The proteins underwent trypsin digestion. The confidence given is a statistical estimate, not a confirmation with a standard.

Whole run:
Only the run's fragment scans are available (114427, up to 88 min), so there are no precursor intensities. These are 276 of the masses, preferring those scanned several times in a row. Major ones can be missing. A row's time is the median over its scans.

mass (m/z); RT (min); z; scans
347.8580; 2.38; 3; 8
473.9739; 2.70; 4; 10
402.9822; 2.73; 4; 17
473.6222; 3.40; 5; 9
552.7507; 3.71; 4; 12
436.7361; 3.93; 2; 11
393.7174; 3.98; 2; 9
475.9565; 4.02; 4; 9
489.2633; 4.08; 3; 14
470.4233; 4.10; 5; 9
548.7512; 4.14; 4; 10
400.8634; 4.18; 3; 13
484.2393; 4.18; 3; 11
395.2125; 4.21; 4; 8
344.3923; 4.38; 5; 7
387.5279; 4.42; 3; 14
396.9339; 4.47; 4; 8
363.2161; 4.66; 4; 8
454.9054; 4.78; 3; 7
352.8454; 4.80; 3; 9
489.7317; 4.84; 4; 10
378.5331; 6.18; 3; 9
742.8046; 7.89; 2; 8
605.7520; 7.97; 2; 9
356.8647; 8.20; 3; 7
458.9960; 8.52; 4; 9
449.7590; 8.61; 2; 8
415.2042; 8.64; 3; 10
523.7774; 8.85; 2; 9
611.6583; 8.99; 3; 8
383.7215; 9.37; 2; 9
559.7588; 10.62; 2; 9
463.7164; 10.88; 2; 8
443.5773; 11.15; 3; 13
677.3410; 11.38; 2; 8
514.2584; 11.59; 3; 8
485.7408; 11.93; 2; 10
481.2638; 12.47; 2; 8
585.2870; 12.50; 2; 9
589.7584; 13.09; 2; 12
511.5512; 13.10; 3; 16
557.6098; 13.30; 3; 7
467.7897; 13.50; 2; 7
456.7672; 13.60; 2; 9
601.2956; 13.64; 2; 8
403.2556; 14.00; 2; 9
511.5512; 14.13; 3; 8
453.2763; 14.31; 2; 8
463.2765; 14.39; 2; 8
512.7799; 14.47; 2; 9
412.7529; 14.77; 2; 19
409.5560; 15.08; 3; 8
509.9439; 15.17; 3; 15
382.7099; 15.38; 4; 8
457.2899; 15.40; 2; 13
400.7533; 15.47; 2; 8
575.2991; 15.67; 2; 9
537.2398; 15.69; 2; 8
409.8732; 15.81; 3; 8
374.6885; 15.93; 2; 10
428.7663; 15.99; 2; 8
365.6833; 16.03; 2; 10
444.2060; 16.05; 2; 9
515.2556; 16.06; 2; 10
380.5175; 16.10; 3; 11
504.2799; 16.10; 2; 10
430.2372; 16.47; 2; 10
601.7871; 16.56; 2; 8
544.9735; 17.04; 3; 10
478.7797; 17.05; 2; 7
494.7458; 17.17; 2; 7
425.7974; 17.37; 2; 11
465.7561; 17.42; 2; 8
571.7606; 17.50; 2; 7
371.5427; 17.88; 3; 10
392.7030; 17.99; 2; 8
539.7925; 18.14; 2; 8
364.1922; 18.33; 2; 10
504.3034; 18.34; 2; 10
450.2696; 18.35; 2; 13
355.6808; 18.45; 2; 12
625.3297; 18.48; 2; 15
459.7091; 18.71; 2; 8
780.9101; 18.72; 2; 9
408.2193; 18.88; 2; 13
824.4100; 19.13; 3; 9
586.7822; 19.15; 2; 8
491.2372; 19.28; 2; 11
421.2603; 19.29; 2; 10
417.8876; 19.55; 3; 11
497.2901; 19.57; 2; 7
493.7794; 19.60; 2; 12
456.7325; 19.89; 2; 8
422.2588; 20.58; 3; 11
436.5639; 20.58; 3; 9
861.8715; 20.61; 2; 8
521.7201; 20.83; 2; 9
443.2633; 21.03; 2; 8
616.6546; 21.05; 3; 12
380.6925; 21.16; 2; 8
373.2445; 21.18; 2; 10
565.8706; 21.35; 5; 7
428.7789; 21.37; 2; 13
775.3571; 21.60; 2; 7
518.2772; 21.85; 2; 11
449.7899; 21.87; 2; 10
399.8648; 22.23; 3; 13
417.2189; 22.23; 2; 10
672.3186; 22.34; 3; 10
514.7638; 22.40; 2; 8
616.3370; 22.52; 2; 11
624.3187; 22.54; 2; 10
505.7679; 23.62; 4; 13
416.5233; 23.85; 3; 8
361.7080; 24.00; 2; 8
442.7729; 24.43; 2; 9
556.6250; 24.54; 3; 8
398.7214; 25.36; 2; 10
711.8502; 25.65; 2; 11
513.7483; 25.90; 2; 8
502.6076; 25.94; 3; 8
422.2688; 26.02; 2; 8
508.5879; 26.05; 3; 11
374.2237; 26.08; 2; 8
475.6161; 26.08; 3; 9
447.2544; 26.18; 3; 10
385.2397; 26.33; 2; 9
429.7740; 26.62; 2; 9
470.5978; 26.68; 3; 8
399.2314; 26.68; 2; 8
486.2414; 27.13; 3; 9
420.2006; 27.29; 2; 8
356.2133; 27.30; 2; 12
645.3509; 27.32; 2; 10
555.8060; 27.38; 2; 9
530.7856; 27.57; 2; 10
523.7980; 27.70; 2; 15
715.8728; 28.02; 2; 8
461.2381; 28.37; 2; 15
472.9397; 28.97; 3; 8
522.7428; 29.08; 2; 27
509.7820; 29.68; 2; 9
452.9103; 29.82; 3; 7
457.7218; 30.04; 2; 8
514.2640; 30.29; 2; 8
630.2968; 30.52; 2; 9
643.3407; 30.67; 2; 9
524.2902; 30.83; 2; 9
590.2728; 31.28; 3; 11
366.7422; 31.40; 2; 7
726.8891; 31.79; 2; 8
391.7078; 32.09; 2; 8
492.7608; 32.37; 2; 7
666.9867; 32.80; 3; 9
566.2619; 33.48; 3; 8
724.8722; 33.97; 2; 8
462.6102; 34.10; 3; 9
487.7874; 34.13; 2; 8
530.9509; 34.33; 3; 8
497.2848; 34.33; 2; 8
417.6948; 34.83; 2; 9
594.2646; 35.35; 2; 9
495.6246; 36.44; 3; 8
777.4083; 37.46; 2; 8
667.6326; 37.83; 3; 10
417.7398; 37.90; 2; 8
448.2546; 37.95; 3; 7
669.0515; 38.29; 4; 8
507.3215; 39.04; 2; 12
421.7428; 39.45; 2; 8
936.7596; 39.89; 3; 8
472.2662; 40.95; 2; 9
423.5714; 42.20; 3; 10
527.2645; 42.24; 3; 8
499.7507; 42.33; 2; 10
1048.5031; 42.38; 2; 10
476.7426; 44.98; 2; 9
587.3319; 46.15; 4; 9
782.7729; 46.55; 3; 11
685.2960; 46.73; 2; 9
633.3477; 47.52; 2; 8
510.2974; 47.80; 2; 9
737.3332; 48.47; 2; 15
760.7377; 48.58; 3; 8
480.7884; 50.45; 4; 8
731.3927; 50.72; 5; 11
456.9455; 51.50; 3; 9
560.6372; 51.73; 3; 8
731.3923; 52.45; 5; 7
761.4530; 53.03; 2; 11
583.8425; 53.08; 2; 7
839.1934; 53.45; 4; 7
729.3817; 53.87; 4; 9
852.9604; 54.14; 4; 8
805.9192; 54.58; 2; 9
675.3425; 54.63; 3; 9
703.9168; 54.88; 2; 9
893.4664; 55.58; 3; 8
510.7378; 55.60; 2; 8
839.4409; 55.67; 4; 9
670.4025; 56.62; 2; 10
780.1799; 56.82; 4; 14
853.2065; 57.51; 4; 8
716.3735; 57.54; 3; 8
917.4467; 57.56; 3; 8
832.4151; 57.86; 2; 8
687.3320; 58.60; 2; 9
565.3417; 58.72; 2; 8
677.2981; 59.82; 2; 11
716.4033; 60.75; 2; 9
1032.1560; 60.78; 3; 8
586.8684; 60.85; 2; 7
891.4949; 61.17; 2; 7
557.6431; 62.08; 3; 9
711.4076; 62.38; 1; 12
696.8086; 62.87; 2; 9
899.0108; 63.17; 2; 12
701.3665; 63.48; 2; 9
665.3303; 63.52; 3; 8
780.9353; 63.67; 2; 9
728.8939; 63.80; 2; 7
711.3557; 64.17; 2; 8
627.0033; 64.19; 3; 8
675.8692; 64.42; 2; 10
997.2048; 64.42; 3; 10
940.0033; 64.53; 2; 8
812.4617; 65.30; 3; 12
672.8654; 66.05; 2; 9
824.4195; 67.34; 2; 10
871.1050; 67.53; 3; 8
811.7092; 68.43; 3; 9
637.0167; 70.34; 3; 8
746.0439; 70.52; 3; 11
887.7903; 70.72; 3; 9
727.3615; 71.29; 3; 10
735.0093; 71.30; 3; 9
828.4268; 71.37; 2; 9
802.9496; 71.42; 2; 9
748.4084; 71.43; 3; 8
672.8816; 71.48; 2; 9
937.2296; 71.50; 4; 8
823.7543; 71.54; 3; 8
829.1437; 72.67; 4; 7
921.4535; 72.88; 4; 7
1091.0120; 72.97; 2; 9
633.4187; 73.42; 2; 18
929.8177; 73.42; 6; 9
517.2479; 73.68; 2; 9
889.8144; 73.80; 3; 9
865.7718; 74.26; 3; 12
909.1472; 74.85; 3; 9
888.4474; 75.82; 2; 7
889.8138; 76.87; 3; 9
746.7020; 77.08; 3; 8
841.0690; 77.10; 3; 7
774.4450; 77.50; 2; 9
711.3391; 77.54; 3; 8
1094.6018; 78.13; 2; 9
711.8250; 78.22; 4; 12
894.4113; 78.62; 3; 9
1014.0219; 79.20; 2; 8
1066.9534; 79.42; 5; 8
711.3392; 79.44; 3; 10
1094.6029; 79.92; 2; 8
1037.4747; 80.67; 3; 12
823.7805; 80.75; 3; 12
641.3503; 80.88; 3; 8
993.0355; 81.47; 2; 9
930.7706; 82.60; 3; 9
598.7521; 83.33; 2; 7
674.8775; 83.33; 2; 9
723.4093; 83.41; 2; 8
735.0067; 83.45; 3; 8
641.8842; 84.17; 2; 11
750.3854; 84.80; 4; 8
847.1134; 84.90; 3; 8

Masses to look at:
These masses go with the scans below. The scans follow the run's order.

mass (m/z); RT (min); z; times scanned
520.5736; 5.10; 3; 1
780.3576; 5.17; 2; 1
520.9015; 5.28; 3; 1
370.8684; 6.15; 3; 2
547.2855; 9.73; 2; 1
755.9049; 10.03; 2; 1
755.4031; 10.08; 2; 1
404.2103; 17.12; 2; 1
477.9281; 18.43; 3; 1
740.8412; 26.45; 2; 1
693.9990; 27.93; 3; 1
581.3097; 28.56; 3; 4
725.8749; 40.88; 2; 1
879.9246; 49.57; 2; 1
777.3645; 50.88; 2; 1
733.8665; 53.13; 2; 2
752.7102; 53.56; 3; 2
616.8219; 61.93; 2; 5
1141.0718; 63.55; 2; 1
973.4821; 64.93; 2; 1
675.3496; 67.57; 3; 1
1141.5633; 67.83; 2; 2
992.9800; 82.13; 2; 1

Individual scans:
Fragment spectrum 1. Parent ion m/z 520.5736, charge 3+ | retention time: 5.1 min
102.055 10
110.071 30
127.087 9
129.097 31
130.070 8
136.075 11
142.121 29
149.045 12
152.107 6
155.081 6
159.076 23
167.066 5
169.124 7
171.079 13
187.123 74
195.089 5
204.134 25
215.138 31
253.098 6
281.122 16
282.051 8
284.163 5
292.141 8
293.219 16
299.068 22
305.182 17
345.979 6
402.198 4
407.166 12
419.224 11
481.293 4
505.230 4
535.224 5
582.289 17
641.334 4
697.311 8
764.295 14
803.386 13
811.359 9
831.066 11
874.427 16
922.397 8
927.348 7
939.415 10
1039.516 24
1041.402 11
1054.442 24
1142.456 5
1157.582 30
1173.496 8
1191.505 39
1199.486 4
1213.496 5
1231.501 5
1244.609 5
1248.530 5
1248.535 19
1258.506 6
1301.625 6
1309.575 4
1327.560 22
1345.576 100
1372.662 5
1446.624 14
Fragment assignments: 110.071 [imm. H], 127.087 [int(PG-CO)], 136.075 [imm. Y], 155.081 [int(PG)], 159.076 [int(TG)], 195.089 [int(GH)], 204.134 [y2], 215.138 [b2], 292.141 [int(PGH)], 305.182 [y3], 402.198 [y4-NH3], 407.166 [int(PGHD)], 419.224 [y4], 535.224 [int(PGHDQ)], 582.289 [y5], 697.311 [y6], 811.359 [y7], 922.397 [y8-NH3], 939.415 [y8], 1054.442 [y9], 1173.496 [y10-H2O], 1191.505 [y10], 1231.501 [y11-NH3], 1248.530 [y11], 1327.560 [y12-H2O], 1345.576 [y12], 1446.624 [y13]
Candidate: ITPGHDQNDYNTGK
ID confidence: 0.99
Other contenders: none close

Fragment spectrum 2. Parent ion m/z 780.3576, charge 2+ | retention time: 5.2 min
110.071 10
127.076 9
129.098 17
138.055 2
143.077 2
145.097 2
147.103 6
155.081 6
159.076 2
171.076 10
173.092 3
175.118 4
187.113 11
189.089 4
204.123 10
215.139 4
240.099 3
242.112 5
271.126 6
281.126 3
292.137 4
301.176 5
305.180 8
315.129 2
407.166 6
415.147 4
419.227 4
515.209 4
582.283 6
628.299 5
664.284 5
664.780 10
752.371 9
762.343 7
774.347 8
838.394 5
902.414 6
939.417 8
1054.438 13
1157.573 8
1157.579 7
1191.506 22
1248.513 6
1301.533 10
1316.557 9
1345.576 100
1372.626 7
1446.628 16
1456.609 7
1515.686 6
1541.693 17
Same neutral mass as scan 1, in a different charge state and at about the same time. The peaks in common include that scan's y4, y5, y8, y9, y10, y11, y12 and y13.
Fragment assignments: 110.071 [imm. H], 155.081 [int(PG)], 159.076 [int(TG)], 215.139 [b2], 305.180 [y3], 407.166 [int(PGHD)], 419.227 [y4], 582.283 [y5], 664.284 [y12-H2O(2+)], 664.780 [y12-NH3(2+)], 939.417 [y8], 1054.438 [y9], 1191.506 [y10], 1248.513 [y11], 1345.576 [y12], 1446.628 [y13]
Candidate: ITPGHDQNDYNTGK
ID confidence: 0.99
Other contenders: none close

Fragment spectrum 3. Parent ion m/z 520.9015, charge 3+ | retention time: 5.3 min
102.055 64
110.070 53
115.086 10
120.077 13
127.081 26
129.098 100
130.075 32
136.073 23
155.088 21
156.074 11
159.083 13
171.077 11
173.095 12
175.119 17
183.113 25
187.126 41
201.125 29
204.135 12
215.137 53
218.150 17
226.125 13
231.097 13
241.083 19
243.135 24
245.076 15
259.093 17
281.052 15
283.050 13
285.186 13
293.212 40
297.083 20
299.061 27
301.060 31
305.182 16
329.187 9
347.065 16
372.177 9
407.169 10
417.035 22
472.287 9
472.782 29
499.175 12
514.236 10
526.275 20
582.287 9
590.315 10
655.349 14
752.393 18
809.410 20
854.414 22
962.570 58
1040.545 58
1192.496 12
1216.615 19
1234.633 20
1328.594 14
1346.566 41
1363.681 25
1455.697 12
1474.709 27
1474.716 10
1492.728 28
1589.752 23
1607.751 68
Fragment assignments: nothing assigned
Candidate: unassigned

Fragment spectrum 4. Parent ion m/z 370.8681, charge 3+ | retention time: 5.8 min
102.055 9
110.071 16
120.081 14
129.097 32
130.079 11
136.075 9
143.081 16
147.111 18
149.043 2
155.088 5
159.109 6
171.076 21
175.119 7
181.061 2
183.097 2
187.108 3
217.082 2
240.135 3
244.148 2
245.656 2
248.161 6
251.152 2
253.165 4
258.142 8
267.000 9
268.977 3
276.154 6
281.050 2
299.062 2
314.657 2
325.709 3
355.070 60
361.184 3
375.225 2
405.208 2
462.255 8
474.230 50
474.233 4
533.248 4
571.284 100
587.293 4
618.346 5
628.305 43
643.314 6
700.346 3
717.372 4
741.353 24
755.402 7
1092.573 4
Fragment assignments: 102.055 [imm. E], 110.071 [imm. H], 147.111 [y1], 258.142 [y2-H2O], 276.154 [y2], 375.225 [y3], 462.255 [y4], 474.233 [b9-NH3(2+)], 533.248 [b5-NH3], 618.346 [y6], 755.402 [y7]
Candidate: QNIHGVSVEK
ID confidence: 0.90
Other contenders: none close

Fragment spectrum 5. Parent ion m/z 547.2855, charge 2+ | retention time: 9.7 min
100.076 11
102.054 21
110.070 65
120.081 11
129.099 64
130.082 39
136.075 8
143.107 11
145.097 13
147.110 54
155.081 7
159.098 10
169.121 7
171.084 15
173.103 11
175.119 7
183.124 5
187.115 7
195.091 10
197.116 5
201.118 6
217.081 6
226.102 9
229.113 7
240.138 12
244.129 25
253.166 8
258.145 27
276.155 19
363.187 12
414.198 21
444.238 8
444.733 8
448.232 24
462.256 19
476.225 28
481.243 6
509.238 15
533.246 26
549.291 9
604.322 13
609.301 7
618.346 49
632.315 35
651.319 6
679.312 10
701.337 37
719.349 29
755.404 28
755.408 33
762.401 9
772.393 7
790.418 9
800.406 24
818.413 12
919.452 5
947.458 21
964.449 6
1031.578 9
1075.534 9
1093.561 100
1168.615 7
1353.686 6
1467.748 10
Against scan 4, this peptide measures about 17.03 Da lighter. Shared peaks include that scan's y2, y4, y6 and y7.
Fragment assignments: 102.054 [imm. E], 110.070 [imm. H], 244.129 [int(GVS)], 258.145 [y2-H2O], 276.155 [y2], 448.232 [a4], 462.256 [y4], 476.225 [b4], 533.246 [b5], 604.322 [a6], 618.346 [y6], 632.315 [b6], 701.337 [b7-H2O], 719.349 [b7], 755.404 [y7], 790.418 [a8], 800.406 [b8-H2O], 818.413 [b8], 947.458 [b9], 1093.561 [prec]
Candidate: (pyro)-QNIHGVSVEK
ID confidence: 0.99
Other contenders: none close
Likely interfering peptide: ATNGGAHGVINVSVSEK/3 at m/z 547.29, with 363.187 [y3], 549.291 [y5], 762.401 [y7], 1031.578 [y10], 1467.748 [y15]

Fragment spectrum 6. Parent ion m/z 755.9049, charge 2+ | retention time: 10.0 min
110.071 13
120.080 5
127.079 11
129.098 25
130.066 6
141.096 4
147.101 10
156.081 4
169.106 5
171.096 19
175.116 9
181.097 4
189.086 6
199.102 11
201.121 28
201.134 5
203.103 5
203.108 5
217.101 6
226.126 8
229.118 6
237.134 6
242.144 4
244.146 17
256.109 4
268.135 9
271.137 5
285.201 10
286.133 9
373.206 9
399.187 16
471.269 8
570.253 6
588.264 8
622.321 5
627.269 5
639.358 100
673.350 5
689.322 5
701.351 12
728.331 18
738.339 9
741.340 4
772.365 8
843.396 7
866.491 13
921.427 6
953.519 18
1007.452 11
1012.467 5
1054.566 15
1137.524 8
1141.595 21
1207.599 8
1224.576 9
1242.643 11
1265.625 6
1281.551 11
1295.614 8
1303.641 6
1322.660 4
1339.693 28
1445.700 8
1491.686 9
Fragment assignments: 175.116 [y1], 471.269 [y4], 588.264 [int(PTSTSN)], 639.358 [y6], 741.340 [b8-NH3], 866.491 [y8], 953.519 [y9], 1054.566 [y10], 1141.595 [y11], 1242.643 [y12], 1322.660 [y13-NH3], 1339.693 [y13]
Candidate: VAPTSTSNIPAPQAR isolated at M+1
ID confidence: 0.99
Other contenders: none close

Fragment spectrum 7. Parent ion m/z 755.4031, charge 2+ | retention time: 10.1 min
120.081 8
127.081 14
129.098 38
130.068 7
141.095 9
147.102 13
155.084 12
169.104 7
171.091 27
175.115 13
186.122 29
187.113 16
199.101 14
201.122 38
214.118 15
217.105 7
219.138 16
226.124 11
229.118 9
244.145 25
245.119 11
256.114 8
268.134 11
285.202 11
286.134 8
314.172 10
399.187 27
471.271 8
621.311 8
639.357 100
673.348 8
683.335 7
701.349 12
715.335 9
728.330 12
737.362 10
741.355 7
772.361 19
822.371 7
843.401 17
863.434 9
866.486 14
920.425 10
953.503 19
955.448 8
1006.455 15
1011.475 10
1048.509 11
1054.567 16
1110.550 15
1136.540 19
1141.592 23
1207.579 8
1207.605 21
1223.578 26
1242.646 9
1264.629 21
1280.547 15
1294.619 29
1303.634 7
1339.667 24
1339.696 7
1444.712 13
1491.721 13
Fragment assignments: 471.271 [y4], 639.357 [y6], 866.486 [y8], 953.503 [y9], 1054.567 [y10], 1141.592 [y11], 1242.646 [y12], 1339.696 [y13]
Candidate: VAPTSTSNIPAPQAR
ID confidence: 0.99
Other contenders: none close

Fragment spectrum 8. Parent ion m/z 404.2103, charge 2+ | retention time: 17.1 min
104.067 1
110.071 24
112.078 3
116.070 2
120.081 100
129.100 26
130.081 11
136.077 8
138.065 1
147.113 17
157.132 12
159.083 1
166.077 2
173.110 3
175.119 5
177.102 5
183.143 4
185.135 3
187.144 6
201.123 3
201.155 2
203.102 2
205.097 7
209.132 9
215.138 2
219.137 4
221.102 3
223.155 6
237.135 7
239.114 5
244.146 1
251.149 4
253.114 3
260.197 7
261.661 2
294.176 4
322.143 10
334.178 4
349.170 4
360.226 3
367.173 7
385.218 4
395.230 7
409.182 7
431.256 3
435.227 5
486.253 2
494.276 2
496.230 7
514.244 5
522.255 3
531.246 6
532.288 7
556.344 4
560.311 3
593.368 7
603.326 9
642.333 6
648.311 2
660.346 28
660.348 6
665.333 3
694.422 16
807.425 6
Fragment assignments: 110.071 [imm. H], 120.081 [imm. F], 147.113 [y1], 177.102 [a2], 205.097 [b2], 221.102 [int(HT-H2O)], 239.114 [int(HT)], 367.173 [int(GAHT)], 395.230 [y3], 496.230 [b5-H2O], 514.244 [b5], 532.288 [y4], 603.326 [y5], 642.333 [y6-H2O], 660.346 [y6]
Candidate: FGAHTFK
ID confidence: 0.99
Other contenders: none close

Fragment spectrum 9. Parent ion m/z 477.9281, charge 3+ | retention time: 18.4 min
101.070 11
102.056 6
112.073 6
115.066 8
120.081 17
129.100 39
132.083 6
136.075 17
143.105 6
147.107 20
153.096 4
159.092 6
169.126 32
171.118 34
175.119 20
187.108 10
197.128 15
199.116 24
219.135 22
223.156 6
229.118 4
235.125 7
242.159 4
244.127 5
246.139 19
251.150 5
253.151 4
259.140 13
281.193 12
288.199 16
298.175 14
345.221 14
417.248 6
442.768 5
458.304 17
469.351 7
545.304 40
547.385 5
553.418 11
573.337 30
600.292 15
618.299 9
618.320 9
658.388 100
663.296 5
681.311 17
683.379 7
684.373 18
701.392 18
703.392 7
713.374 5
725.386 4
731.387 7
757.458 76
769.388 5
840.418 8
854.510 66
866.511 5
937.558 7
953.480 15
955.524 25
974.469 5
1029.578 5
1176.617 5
Fragment assignments: 101.070 [imm. Q], 175.119 [y1], 345.221 [y3], 458.304 [y4], 573.337 [y5], 600.292 [b7-H2O], 618.299 [b7], 683.379 [y6-H2O], 684.373 [y6-NH3], 701.392 [y6], 703.392 [a8], 713.374 [b8-H2O], 731.387 [b8], 955.524 [y9-NH3], 974.469 [b10], 1029.578 [y10]
Candidate: PAPHGGTLQDLVAR
ID confidence: 0.99
Other contenders: none close

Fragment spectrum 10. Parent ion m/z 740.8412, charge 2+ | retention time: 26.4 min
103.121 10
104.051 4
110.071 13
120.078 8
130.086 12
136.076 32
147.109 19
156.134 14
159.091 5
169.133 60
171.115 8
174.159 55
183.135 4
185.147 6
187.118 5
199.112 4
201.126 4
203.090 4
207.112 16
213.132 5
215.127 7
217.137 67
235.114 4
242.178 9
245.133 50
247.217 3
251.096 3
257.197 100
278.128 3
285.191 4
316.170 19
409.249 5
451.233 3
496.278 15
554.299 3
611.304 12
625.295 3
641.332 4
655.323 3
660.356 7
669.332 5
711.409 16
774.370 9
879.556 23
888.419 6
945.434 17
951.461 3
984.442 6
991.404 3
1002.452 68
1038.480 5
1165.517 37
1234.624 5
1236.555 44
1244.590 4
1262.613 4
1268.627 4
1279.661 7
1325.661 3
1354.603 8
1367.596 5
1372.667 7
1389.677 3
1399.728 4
Fragment assignments: 104.051 [imm. M], 130.086 [y1-NH3], 136.076 [imm. Y], 217.137 [a2], 245.133 [b2], 316.170 [b3], 409.249 [y3], 496.278 [y4], 611.304 [y5], 774.370 [y6], 888.419 [y7], 945.434 [y8], 984.442 [y9-H2O], 1002.452 [y9], 1165.517 [y10], 1236.555 [y11], 1367.596 [y12]
Candidate: LMAYGGNYDSYVK
ID confidence: 0.99
Other contenders: none close

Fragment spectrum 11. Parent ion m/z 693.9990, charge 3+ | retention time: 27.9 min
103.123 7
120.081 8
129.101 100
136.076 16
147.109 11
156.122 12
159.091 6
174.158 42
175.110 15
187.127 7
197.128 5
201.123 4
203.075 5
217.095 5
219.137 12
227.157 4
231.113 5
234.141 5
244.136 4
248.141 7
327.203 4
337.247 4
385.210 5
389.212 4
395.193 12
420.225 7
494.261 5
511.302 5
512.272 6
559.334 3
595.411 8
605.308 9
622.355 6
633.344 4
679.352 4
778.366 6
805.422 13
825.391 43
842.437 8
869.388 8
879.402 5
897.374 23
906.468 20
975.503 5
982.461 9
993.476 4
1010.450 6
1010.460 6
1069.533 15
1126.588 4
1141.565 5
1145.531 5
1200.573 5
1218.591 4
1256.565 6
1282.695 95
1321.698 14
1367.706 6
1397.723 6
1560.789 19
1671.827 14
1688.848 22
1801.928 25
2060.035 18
Fragment assignments: 129.101 [y1-H2O], 136.076 [imm. Y], 159.091 [imm. W], 234.141 [y2], 420.225 [y3], 605.308 [y5], 805.422 [y7], 897.374 [b8], 906.468 [y8], 982.461 [y17(2+)], 1010.450 [b9], 1069.533 [y9], 1256.565 [b11-H2O], 1367.706 [y12]
Candidate: DSEDKHNALYTISGQWSK isolated at M+1
ID confidence: 0.99
Other contenders: none close

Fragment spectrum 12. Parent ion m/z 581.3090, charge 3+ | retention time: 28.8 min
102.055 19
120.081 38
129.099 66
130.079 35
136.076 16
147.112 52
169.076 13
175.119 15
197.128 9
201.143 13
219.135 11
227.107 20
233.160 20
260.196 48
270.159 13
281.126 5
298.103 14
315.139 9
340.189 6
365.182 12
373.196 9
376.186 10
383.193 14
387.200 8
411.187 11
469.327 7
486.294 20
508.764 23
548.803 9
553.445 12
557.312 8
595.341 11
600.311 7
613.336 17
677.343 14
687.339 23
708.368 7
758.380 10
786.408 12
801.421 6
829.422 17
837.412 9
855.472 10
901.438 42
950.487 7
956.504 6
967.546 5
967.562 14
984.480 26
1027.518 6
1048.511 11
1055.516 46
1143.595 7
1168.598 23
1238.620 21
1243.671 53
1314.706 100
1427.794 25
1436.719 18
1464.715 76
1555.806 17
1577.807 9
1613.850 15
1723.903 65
Fragment assignments: 102.055 [imm. E], 120.081 [imm. F], 147.112 [y1], 197.128 [int(PV)], 260.196 [y2], 298.103 [b3-NH3], 340.189 [int(PEI)], 411.187 [b4-NH3], 486.294 [y4], 548.803 [y9(2+)], 613.336 [y10-H2O(2+)], 677.343 [b12(2+)], 967.562 [y8], 1238.620 [b11-H2O], 1243.671 [y10], 1314.706 [y11], 1427.794 [y12], 1464.715 [b13-H2O], 1577.807 [b14-H2O], 1613.850 [y14]
Candidate: QGEIAFEERPVPEIK
ID confidence: 0.99
Other contenders: none close

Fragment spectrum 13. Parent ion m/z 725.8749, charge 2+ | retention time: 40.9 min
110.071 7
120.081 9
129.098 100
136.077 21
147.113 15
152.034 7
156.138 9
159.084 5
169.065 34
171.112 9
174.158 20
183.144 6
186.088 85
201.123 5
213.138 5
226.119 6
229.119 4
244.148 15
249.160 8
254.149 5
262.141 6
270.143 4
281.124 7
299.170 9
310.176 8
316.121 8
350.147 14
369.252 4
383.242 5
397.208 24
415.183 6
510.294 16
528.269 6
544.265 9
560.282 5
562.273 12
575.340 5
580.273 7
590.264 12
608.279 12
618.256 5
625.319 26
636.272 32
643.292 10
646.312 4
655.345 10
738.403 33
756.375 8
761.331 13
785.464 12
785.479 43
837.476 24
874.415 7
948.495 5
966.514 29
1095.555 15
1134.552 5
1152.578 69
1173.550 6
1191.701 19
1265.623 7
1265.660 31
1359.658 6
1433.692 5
Fragment assignments: 136.077 [imm. Y], 147.113 [y1], 171.112 [int(LG)], 186.088 [b2], 201.123 [int(IS)], 229.119 [int(EV)], 299.170 [b3], 310.176 [y2], 397.208 [y3], 415.183 [int(GEEV)], 510.294 [y4], 625.319 [y5], 738.403 [y6], 837.476 [y7], 948.495 [y8-H2O], 966.514 [y8], 1095.555 [y9], 1152.578 [y10], 1265.660 [y11]
Candidate: GQLGEEVIDISYK
ID confidence: 0.99
Other contenders: none close

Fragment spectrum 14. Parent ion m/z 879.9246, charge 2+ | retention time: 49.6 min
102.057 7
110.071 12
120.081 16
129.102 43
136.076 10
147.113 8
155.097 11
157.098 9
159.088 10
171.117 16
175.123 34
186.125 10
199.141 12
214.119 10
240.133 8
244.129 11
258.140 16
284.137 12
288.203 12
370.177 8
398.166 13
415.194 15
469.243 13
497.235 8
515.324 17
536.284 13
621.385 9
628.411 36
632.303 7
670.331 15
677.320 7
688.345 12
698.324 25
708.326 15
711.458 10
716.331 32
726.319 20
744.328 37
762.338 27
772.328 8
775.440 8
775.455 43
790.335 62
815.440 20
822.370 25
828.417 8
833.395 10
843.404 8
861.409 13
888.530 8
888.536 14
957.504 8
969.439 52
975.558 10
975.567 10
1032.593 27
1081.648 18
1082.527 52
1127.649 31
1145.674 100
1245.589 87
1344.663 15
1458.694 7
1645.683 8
Fragment assignments: 120.081 [imm. F], 129.102 [a2], 136.076 [imm. Y], 157.098 [b2], 186.125 [a3], 214.119 [b3], 398.166 [b5-NH3], 415.194 [b5], 497.235 [b6-NH3], 536.284 [y4], 677.320 [b7], 708.326 [y6], 822.370 [y7], 969.439 [y8], 1082.527 [y9], 1245.589 [y10], 1344.663 [y11], 1458.694 [y12]
Candidate: VGGSNVYLFNGDFVDR
ID confidence: 0.99
Other contenders: none close

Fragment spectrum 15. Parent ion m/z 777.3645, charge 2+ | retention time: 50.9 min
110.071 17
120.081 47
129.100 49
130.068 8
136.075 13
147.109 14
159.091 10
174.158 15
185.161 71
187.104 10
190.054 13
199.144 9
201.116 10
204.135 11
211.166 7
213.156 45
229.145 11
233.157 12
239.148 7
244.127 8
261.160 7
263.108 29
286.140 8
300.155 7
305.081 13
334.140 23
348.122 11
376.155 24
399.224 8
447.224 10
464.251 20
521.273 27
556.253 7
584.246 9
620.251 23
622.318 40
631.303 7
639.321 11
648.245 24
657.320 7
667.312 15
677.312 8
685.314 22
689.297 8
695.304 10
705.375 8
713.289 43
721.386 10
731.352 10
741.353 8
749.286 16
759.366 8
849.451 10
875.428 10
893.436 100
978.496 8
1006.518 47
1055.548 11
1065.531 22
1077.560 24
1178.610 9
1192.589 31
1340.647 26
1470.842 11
Fragment assignments: 120.081 [imm. F], 190.054 [b1], 305.081 [b2], 348.122 [a3], 849.451 [y8], 978.496 [y9], 1065.531 [y10], 1178.610 [y11]
Candidate: (ac)-M(ox)DALSEANGTFALR
ID confidence: 0.90
Other contenders: none close

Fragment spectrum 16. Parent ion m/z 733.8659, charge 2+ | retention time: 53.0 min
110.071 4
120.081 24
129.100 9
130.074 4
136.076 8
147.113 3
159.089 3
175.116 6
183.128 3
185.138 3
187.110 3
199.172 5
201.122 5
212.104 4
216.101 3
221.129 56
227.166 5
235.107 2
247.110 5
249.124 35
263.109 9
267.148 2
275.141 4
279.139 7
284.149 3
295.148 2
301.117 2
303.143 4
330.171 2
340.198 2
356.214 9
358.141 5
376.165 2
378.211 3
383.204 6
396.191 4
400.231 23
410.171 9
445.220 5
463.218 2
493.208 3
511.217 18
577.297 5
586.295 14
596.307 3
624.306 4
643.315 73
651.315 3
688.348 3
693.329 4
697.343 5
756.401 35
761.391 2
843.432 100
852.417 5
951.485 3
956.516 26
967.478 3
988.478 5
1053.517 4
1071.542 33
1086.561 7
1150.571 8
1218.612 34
Fragment assignments: 120.081 [imm. F], 201.122 [int(IS)], 221.129 [a2], 249.124 [b2], 383.204 [y4-NH3], 396.191 [b3], 400.231 [y4], 410.171 [int(FFD)], 463.218 [int(FDIS)], 493.208 [b4-H2O], 511.217 [b4], 586.295 [y6], 596.307 [a5], 624.306 [b5], 643.315 [y7], 693.329 [b6-H2O], 756.401 [y8], 843.432 [y9], 956.516 [y10], 1071.542 [y11], 1218.612 [y12]
Candidate: TFFDISIGGEPAGR
ID confidence: 0.99
Other contenders: none close

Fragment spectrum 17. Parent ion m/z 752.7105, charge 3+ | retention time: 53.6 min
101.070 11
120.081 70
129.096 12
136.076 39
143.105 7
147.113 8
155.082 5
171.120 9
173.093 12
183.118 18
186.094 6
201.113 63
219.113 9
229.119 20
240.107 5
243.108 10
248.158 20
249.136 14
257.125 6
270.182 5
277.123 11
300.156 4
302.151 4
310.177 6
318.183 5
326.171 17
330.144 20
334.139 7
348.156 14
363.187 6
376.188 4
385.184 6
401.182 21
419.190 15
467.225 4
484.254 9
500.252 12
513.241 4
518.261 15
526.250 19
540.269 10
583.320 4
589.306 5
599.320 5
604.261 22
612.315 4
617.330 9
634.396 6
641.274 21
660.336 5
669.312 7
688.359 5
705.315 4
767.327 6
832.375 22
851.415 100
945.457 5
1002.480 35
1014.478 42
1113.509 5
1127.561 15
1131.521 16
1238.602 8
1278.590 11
Fragment assignments: 101.070 [imm. Q], 120.081 [imm. F], 136.076 [imm. Y], 147.113 [y1], 173.093 [a2], 219.113 [int(AF)], 229.119 [int(LD)], 243.108 [int(NQ)], 248.158 [y2], 257.125 [int(QQ)], 270.182 [int(AVV)], 318.183 [int(FAV)], 326.171 [int(PLD)], 330.144 [b3-H2O], 348.156 [b3], 363.187 [y3], 385.184 [int(AANQ)], 401.182 [b4-H2O], 419.190 [b4], 484.254 [int(NQQL)], 500.252 [b5-H2O], 518.261 [b5], 526.250 [y4], 599.320 [b6-H2O], 604.261 [int(PLDYD)], 617.330 [b6], 641.274 [y5], 688.359 [b7], 851.415 [y7], 1014.478 [y8], 1127.561 [y9], 1238.602 [y10-NH3]
Candidate: EAFAVVAANQQLYPLDYDTK
ID confidence: 0.99
Other contenders: none close

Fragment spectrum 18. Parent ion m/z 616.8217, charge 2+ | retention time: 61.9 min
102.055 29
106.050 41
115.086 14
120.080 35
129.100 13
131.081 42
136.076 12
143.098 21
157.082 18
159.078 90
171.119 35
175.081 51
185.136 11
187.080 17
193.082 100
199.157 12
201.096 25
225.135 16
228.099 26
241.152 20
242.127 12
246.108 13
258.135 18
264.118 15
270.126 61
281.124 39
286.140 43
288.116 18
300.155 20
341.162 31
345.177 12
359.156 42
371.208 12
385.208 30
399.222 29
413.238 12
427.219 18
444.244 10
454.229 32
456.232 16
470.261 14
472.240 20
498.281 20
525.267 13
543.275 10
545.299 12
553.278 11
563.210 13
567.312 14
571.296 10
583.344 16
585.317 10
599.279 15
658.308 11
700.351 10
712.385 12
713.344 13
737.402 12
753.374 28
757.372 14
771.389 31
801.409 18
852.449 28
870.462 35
Fragment assignments: 102.055 [imm. E], 106.050 [y1], 131.081 [a2], 159.078 [b2], 193.082 [y2], 246.108 [y3-H2O], 264.118 [y3], 286.140 [int(DAV)], 288.116 [b3], 300.155 [int(LDA)], 345.177 [y4-H2O], 359.156 [b4], 385.208 [int(DAVV)], 399.222 [int(LDAV)], 413.238 [int(ALLD)], 444.244 [y5-H2O], 454.229 [b5-H2O], 472.240 [b5], 567.312 [b6-H2O], 585.317 [b6], 700.351 [b7], 753.374 [b8-H2O], 771.389 [b8], 852.449 [b9-H2O], 870.462 [b9]
Candidate: GTEALLDAVVASS
ID confidence: 0.99
Other contenders: none close

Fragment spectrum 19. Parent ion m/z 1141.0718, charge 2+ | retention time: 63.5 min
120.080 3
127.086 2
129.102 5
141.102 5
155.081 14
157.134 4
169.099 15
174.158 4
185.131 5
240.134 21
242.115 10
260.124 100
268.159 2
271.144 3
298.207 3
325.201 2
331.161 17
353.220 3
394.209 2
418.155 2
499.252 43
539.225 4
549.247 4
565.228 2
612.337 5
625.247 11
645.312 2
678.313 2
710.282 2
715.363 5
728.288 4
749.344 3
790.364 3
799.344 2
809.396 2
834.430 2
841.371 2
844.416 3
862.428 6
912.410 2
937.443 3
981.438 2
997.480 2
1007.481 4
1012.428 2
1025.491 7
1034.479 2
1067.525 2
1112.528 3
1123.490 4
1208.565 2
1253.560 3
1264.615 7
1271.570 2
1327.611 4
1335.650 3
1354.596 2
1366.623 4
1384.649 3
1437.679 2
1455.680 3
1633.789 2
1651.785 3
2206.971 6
Fragment assignments: 120.080 [imm. F], 127.086 [int(PG-CO)], 141.102 [int(PA-CO)], 155.081 [int(PG)], 157.134 [a2], 169.099 [int(PA)], 185.131 [b2], 240.134 [int(PAA)], 242.115 [y3-H2O], 260.124 [y3], 298.207 [b3], 331.161 [y4], 353.220 [int(LPAA)], 394.209 [int(PAAPG)], 499.252 [y6], 612.337 [y7], 715.363 [b8], 844.416 [b9-H2O], 862.428 [b9], 1007.481 [b10-H2O], 1025.491 [b10], 1112.528 [b11], 1208.565 [b12-H2O], 1327.611 [b13], 1366.623 [b14-H2O], 1384.649 [b14], 1437.679 [b15-H2O], 1455.680 [b15], 1651.785 [b17-H2O]
Candidate: AIISGSADFYSNTGALTLPAAPGS
ID confidence: 0.99
Other contenders: none close

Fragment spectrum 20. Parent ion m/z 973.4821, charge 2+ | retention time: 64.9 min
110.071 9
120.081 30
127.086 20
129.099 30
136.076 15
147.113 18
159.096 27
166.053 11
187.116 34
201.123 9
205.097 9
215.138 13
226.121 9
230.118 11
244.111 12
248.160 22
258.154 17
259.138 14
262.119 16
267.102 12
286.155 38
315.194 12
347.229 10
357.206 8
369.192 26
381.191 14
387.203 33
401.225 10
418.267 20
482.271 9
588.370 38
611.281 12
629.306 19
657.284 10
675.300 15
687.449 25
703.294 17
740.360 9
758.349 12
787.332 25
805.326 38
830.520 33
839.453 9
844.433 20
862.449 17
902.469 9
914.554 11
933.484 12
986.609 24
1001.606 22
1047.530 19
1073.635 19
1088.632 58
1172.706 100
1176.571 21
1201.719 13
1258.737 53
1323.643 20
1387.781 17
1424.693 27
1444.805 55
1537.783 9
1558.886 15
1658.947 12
Fragment assignments: 120.081 [imm. F], 147.113 [y1], 205.097 [b2], 244.111 [b3-H2O], 262.119 [b3], 844.433 [y8-H2O], 862.449 [y8], 933.484 [y9], 1047.530 [y10], 1176.571 [y11], 1323.643 [y12], 1424.693 [y13], 1537.783 [y14]
Candidate: GFGFLTFENASSVDEVVK
ID confidence: 0.99
Other contenders: none close

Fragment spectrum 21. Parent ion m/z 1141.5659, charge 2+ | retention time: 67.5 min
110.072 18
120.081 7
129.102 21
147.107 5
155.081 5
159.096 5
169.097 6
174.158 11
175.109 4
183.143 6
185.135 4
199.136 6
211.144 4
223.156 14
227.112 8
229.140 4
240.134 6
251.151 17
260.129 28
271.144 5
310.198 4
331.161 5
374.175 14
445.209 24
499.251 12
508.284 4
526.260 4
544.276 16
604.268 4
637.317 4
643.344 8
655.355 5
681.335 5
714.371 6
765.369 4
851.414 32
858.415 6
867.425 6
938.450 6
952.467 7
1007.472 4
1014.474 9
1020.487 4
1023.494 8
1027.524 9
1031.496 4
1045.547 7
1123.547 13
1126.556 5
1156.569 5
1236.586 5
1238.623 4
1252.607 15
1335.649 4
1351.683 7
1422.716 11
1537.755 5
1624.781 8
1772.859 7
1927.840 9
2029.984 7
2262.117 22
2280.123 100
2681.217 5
Fragment assignments: 120.081 [imm. F], 129.102 [y1-H2O], 374.175 [b3], 445.209 [b4], 526.260 [y4], 544.276 [b5], 643.344 [b6], 714.371 [b7], 851.414 [y7], 1014.474 [y8], 1027.524 [b10]
Candidate: (+26)-EAFAVVAANQQLYPLDYDTK
ID confidence: 0.40
Other contenders: none close

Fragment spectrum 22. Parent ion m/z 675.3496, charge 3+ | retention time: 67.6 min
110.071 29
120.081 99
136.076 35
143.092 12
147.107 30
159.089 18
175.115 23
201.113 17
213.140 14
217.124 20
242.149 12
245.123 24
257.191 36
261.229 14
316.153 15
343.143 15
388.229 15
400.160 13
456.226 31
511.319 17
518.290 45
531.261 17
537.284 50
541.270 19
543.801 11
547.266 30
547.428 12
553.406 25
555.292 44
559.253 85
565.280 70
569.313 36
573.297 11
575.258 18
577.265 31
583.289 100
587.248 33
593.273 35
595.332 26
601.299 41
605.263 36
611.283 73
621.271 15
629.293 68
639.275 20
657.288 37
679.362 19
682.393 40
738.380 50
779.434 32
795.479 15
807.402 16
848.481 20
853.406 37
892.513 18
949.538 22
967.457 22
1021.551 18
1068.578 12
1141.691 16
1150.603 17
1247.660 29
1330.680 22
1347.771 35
Fragment assignments: 120.081 [imm. F], 136.076 [imm. Y], 343.143 [int(PMN)], 456.226 [b4], 518.290 [y4], 569.313 [b5], 682.393 [b6], 738.380 [y6], 795.479 [b7], 853.406 [y7], 967.457 [y8]
Candidate: IPMNILLFNNN(deam)GYTIER isolated at M+1
ID confidence: 0.80
Other contenders: none close

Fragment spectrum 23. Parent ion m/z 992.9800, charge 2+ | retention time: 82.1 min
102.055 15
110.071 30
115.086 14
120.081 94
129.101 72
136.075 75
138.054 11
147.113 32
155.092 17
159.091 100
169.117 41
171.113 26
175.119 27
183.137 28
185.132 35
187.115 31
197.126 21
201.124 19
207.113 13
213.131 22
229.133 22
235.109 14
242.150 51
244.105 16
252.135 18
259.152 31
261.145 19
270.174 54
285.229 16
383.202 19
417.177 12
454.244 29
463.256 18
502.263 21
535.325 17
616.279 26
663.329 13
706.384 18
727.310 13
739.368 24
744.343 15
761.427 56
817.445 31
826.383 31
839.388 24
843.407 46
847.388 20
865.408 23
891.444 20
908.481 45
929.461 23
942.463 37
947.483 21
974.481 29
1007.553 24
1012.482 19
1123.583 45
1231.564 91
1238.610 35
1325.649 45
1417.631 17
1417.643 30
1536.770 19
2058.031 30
Fragment assignments: nothing assigned
Candidate: no reliable match

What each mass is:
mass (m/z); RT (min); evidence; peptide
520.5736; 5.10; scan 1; ITPGHDQNDYNTGK
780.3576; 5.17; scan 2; ITPGHDQNDYNTGK
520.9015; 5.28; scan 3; not assigned
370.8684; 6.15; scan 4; QNIHGVSVEK
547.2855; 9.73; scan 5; (pyro)-QNIHGVSVEK
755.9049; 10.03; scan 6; VAPTSTSNIPAPQAR isolated at M+1
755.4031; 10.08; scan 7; VAPTSTSNIPAPQAR
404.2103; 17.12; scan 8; FGAHTFK
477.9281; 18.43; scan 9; PAPHGGTLQDLVAR
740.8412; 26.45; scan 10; LMAYGGNYDSYVK
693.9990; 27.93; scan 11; DSEDKHNALYTISGQWSK isolated at M+1
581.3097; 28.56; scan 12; QGEIAFEERPVPEIK
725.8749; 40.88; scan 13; GQLGEEVIDISYK
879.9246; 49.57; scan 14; VGGSNVYLFNGDFVDR
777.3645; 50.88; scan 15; (ac)-M(ox)DALSEANGTFALR
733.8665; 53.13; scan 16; TFFDISIGGEPAGR
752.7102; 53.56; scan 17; EAFAVVAANQQLYPLDYDTK
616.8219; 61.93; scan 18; GTEALLDAVVASS
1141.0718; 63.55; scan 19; AIISGSADFYSNTGALTLPAAPGS
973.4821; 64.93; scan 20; GFGFLTFENASSVDEVVK
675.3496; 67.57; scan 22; IPMNILLFNNN(deam)GYTIER isolated at M+1 (uncertain)
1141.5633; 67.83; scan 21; (+26)-EAFAVVAANQQLYPLDYDTK (only a guess)
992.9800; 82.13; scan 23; not assigned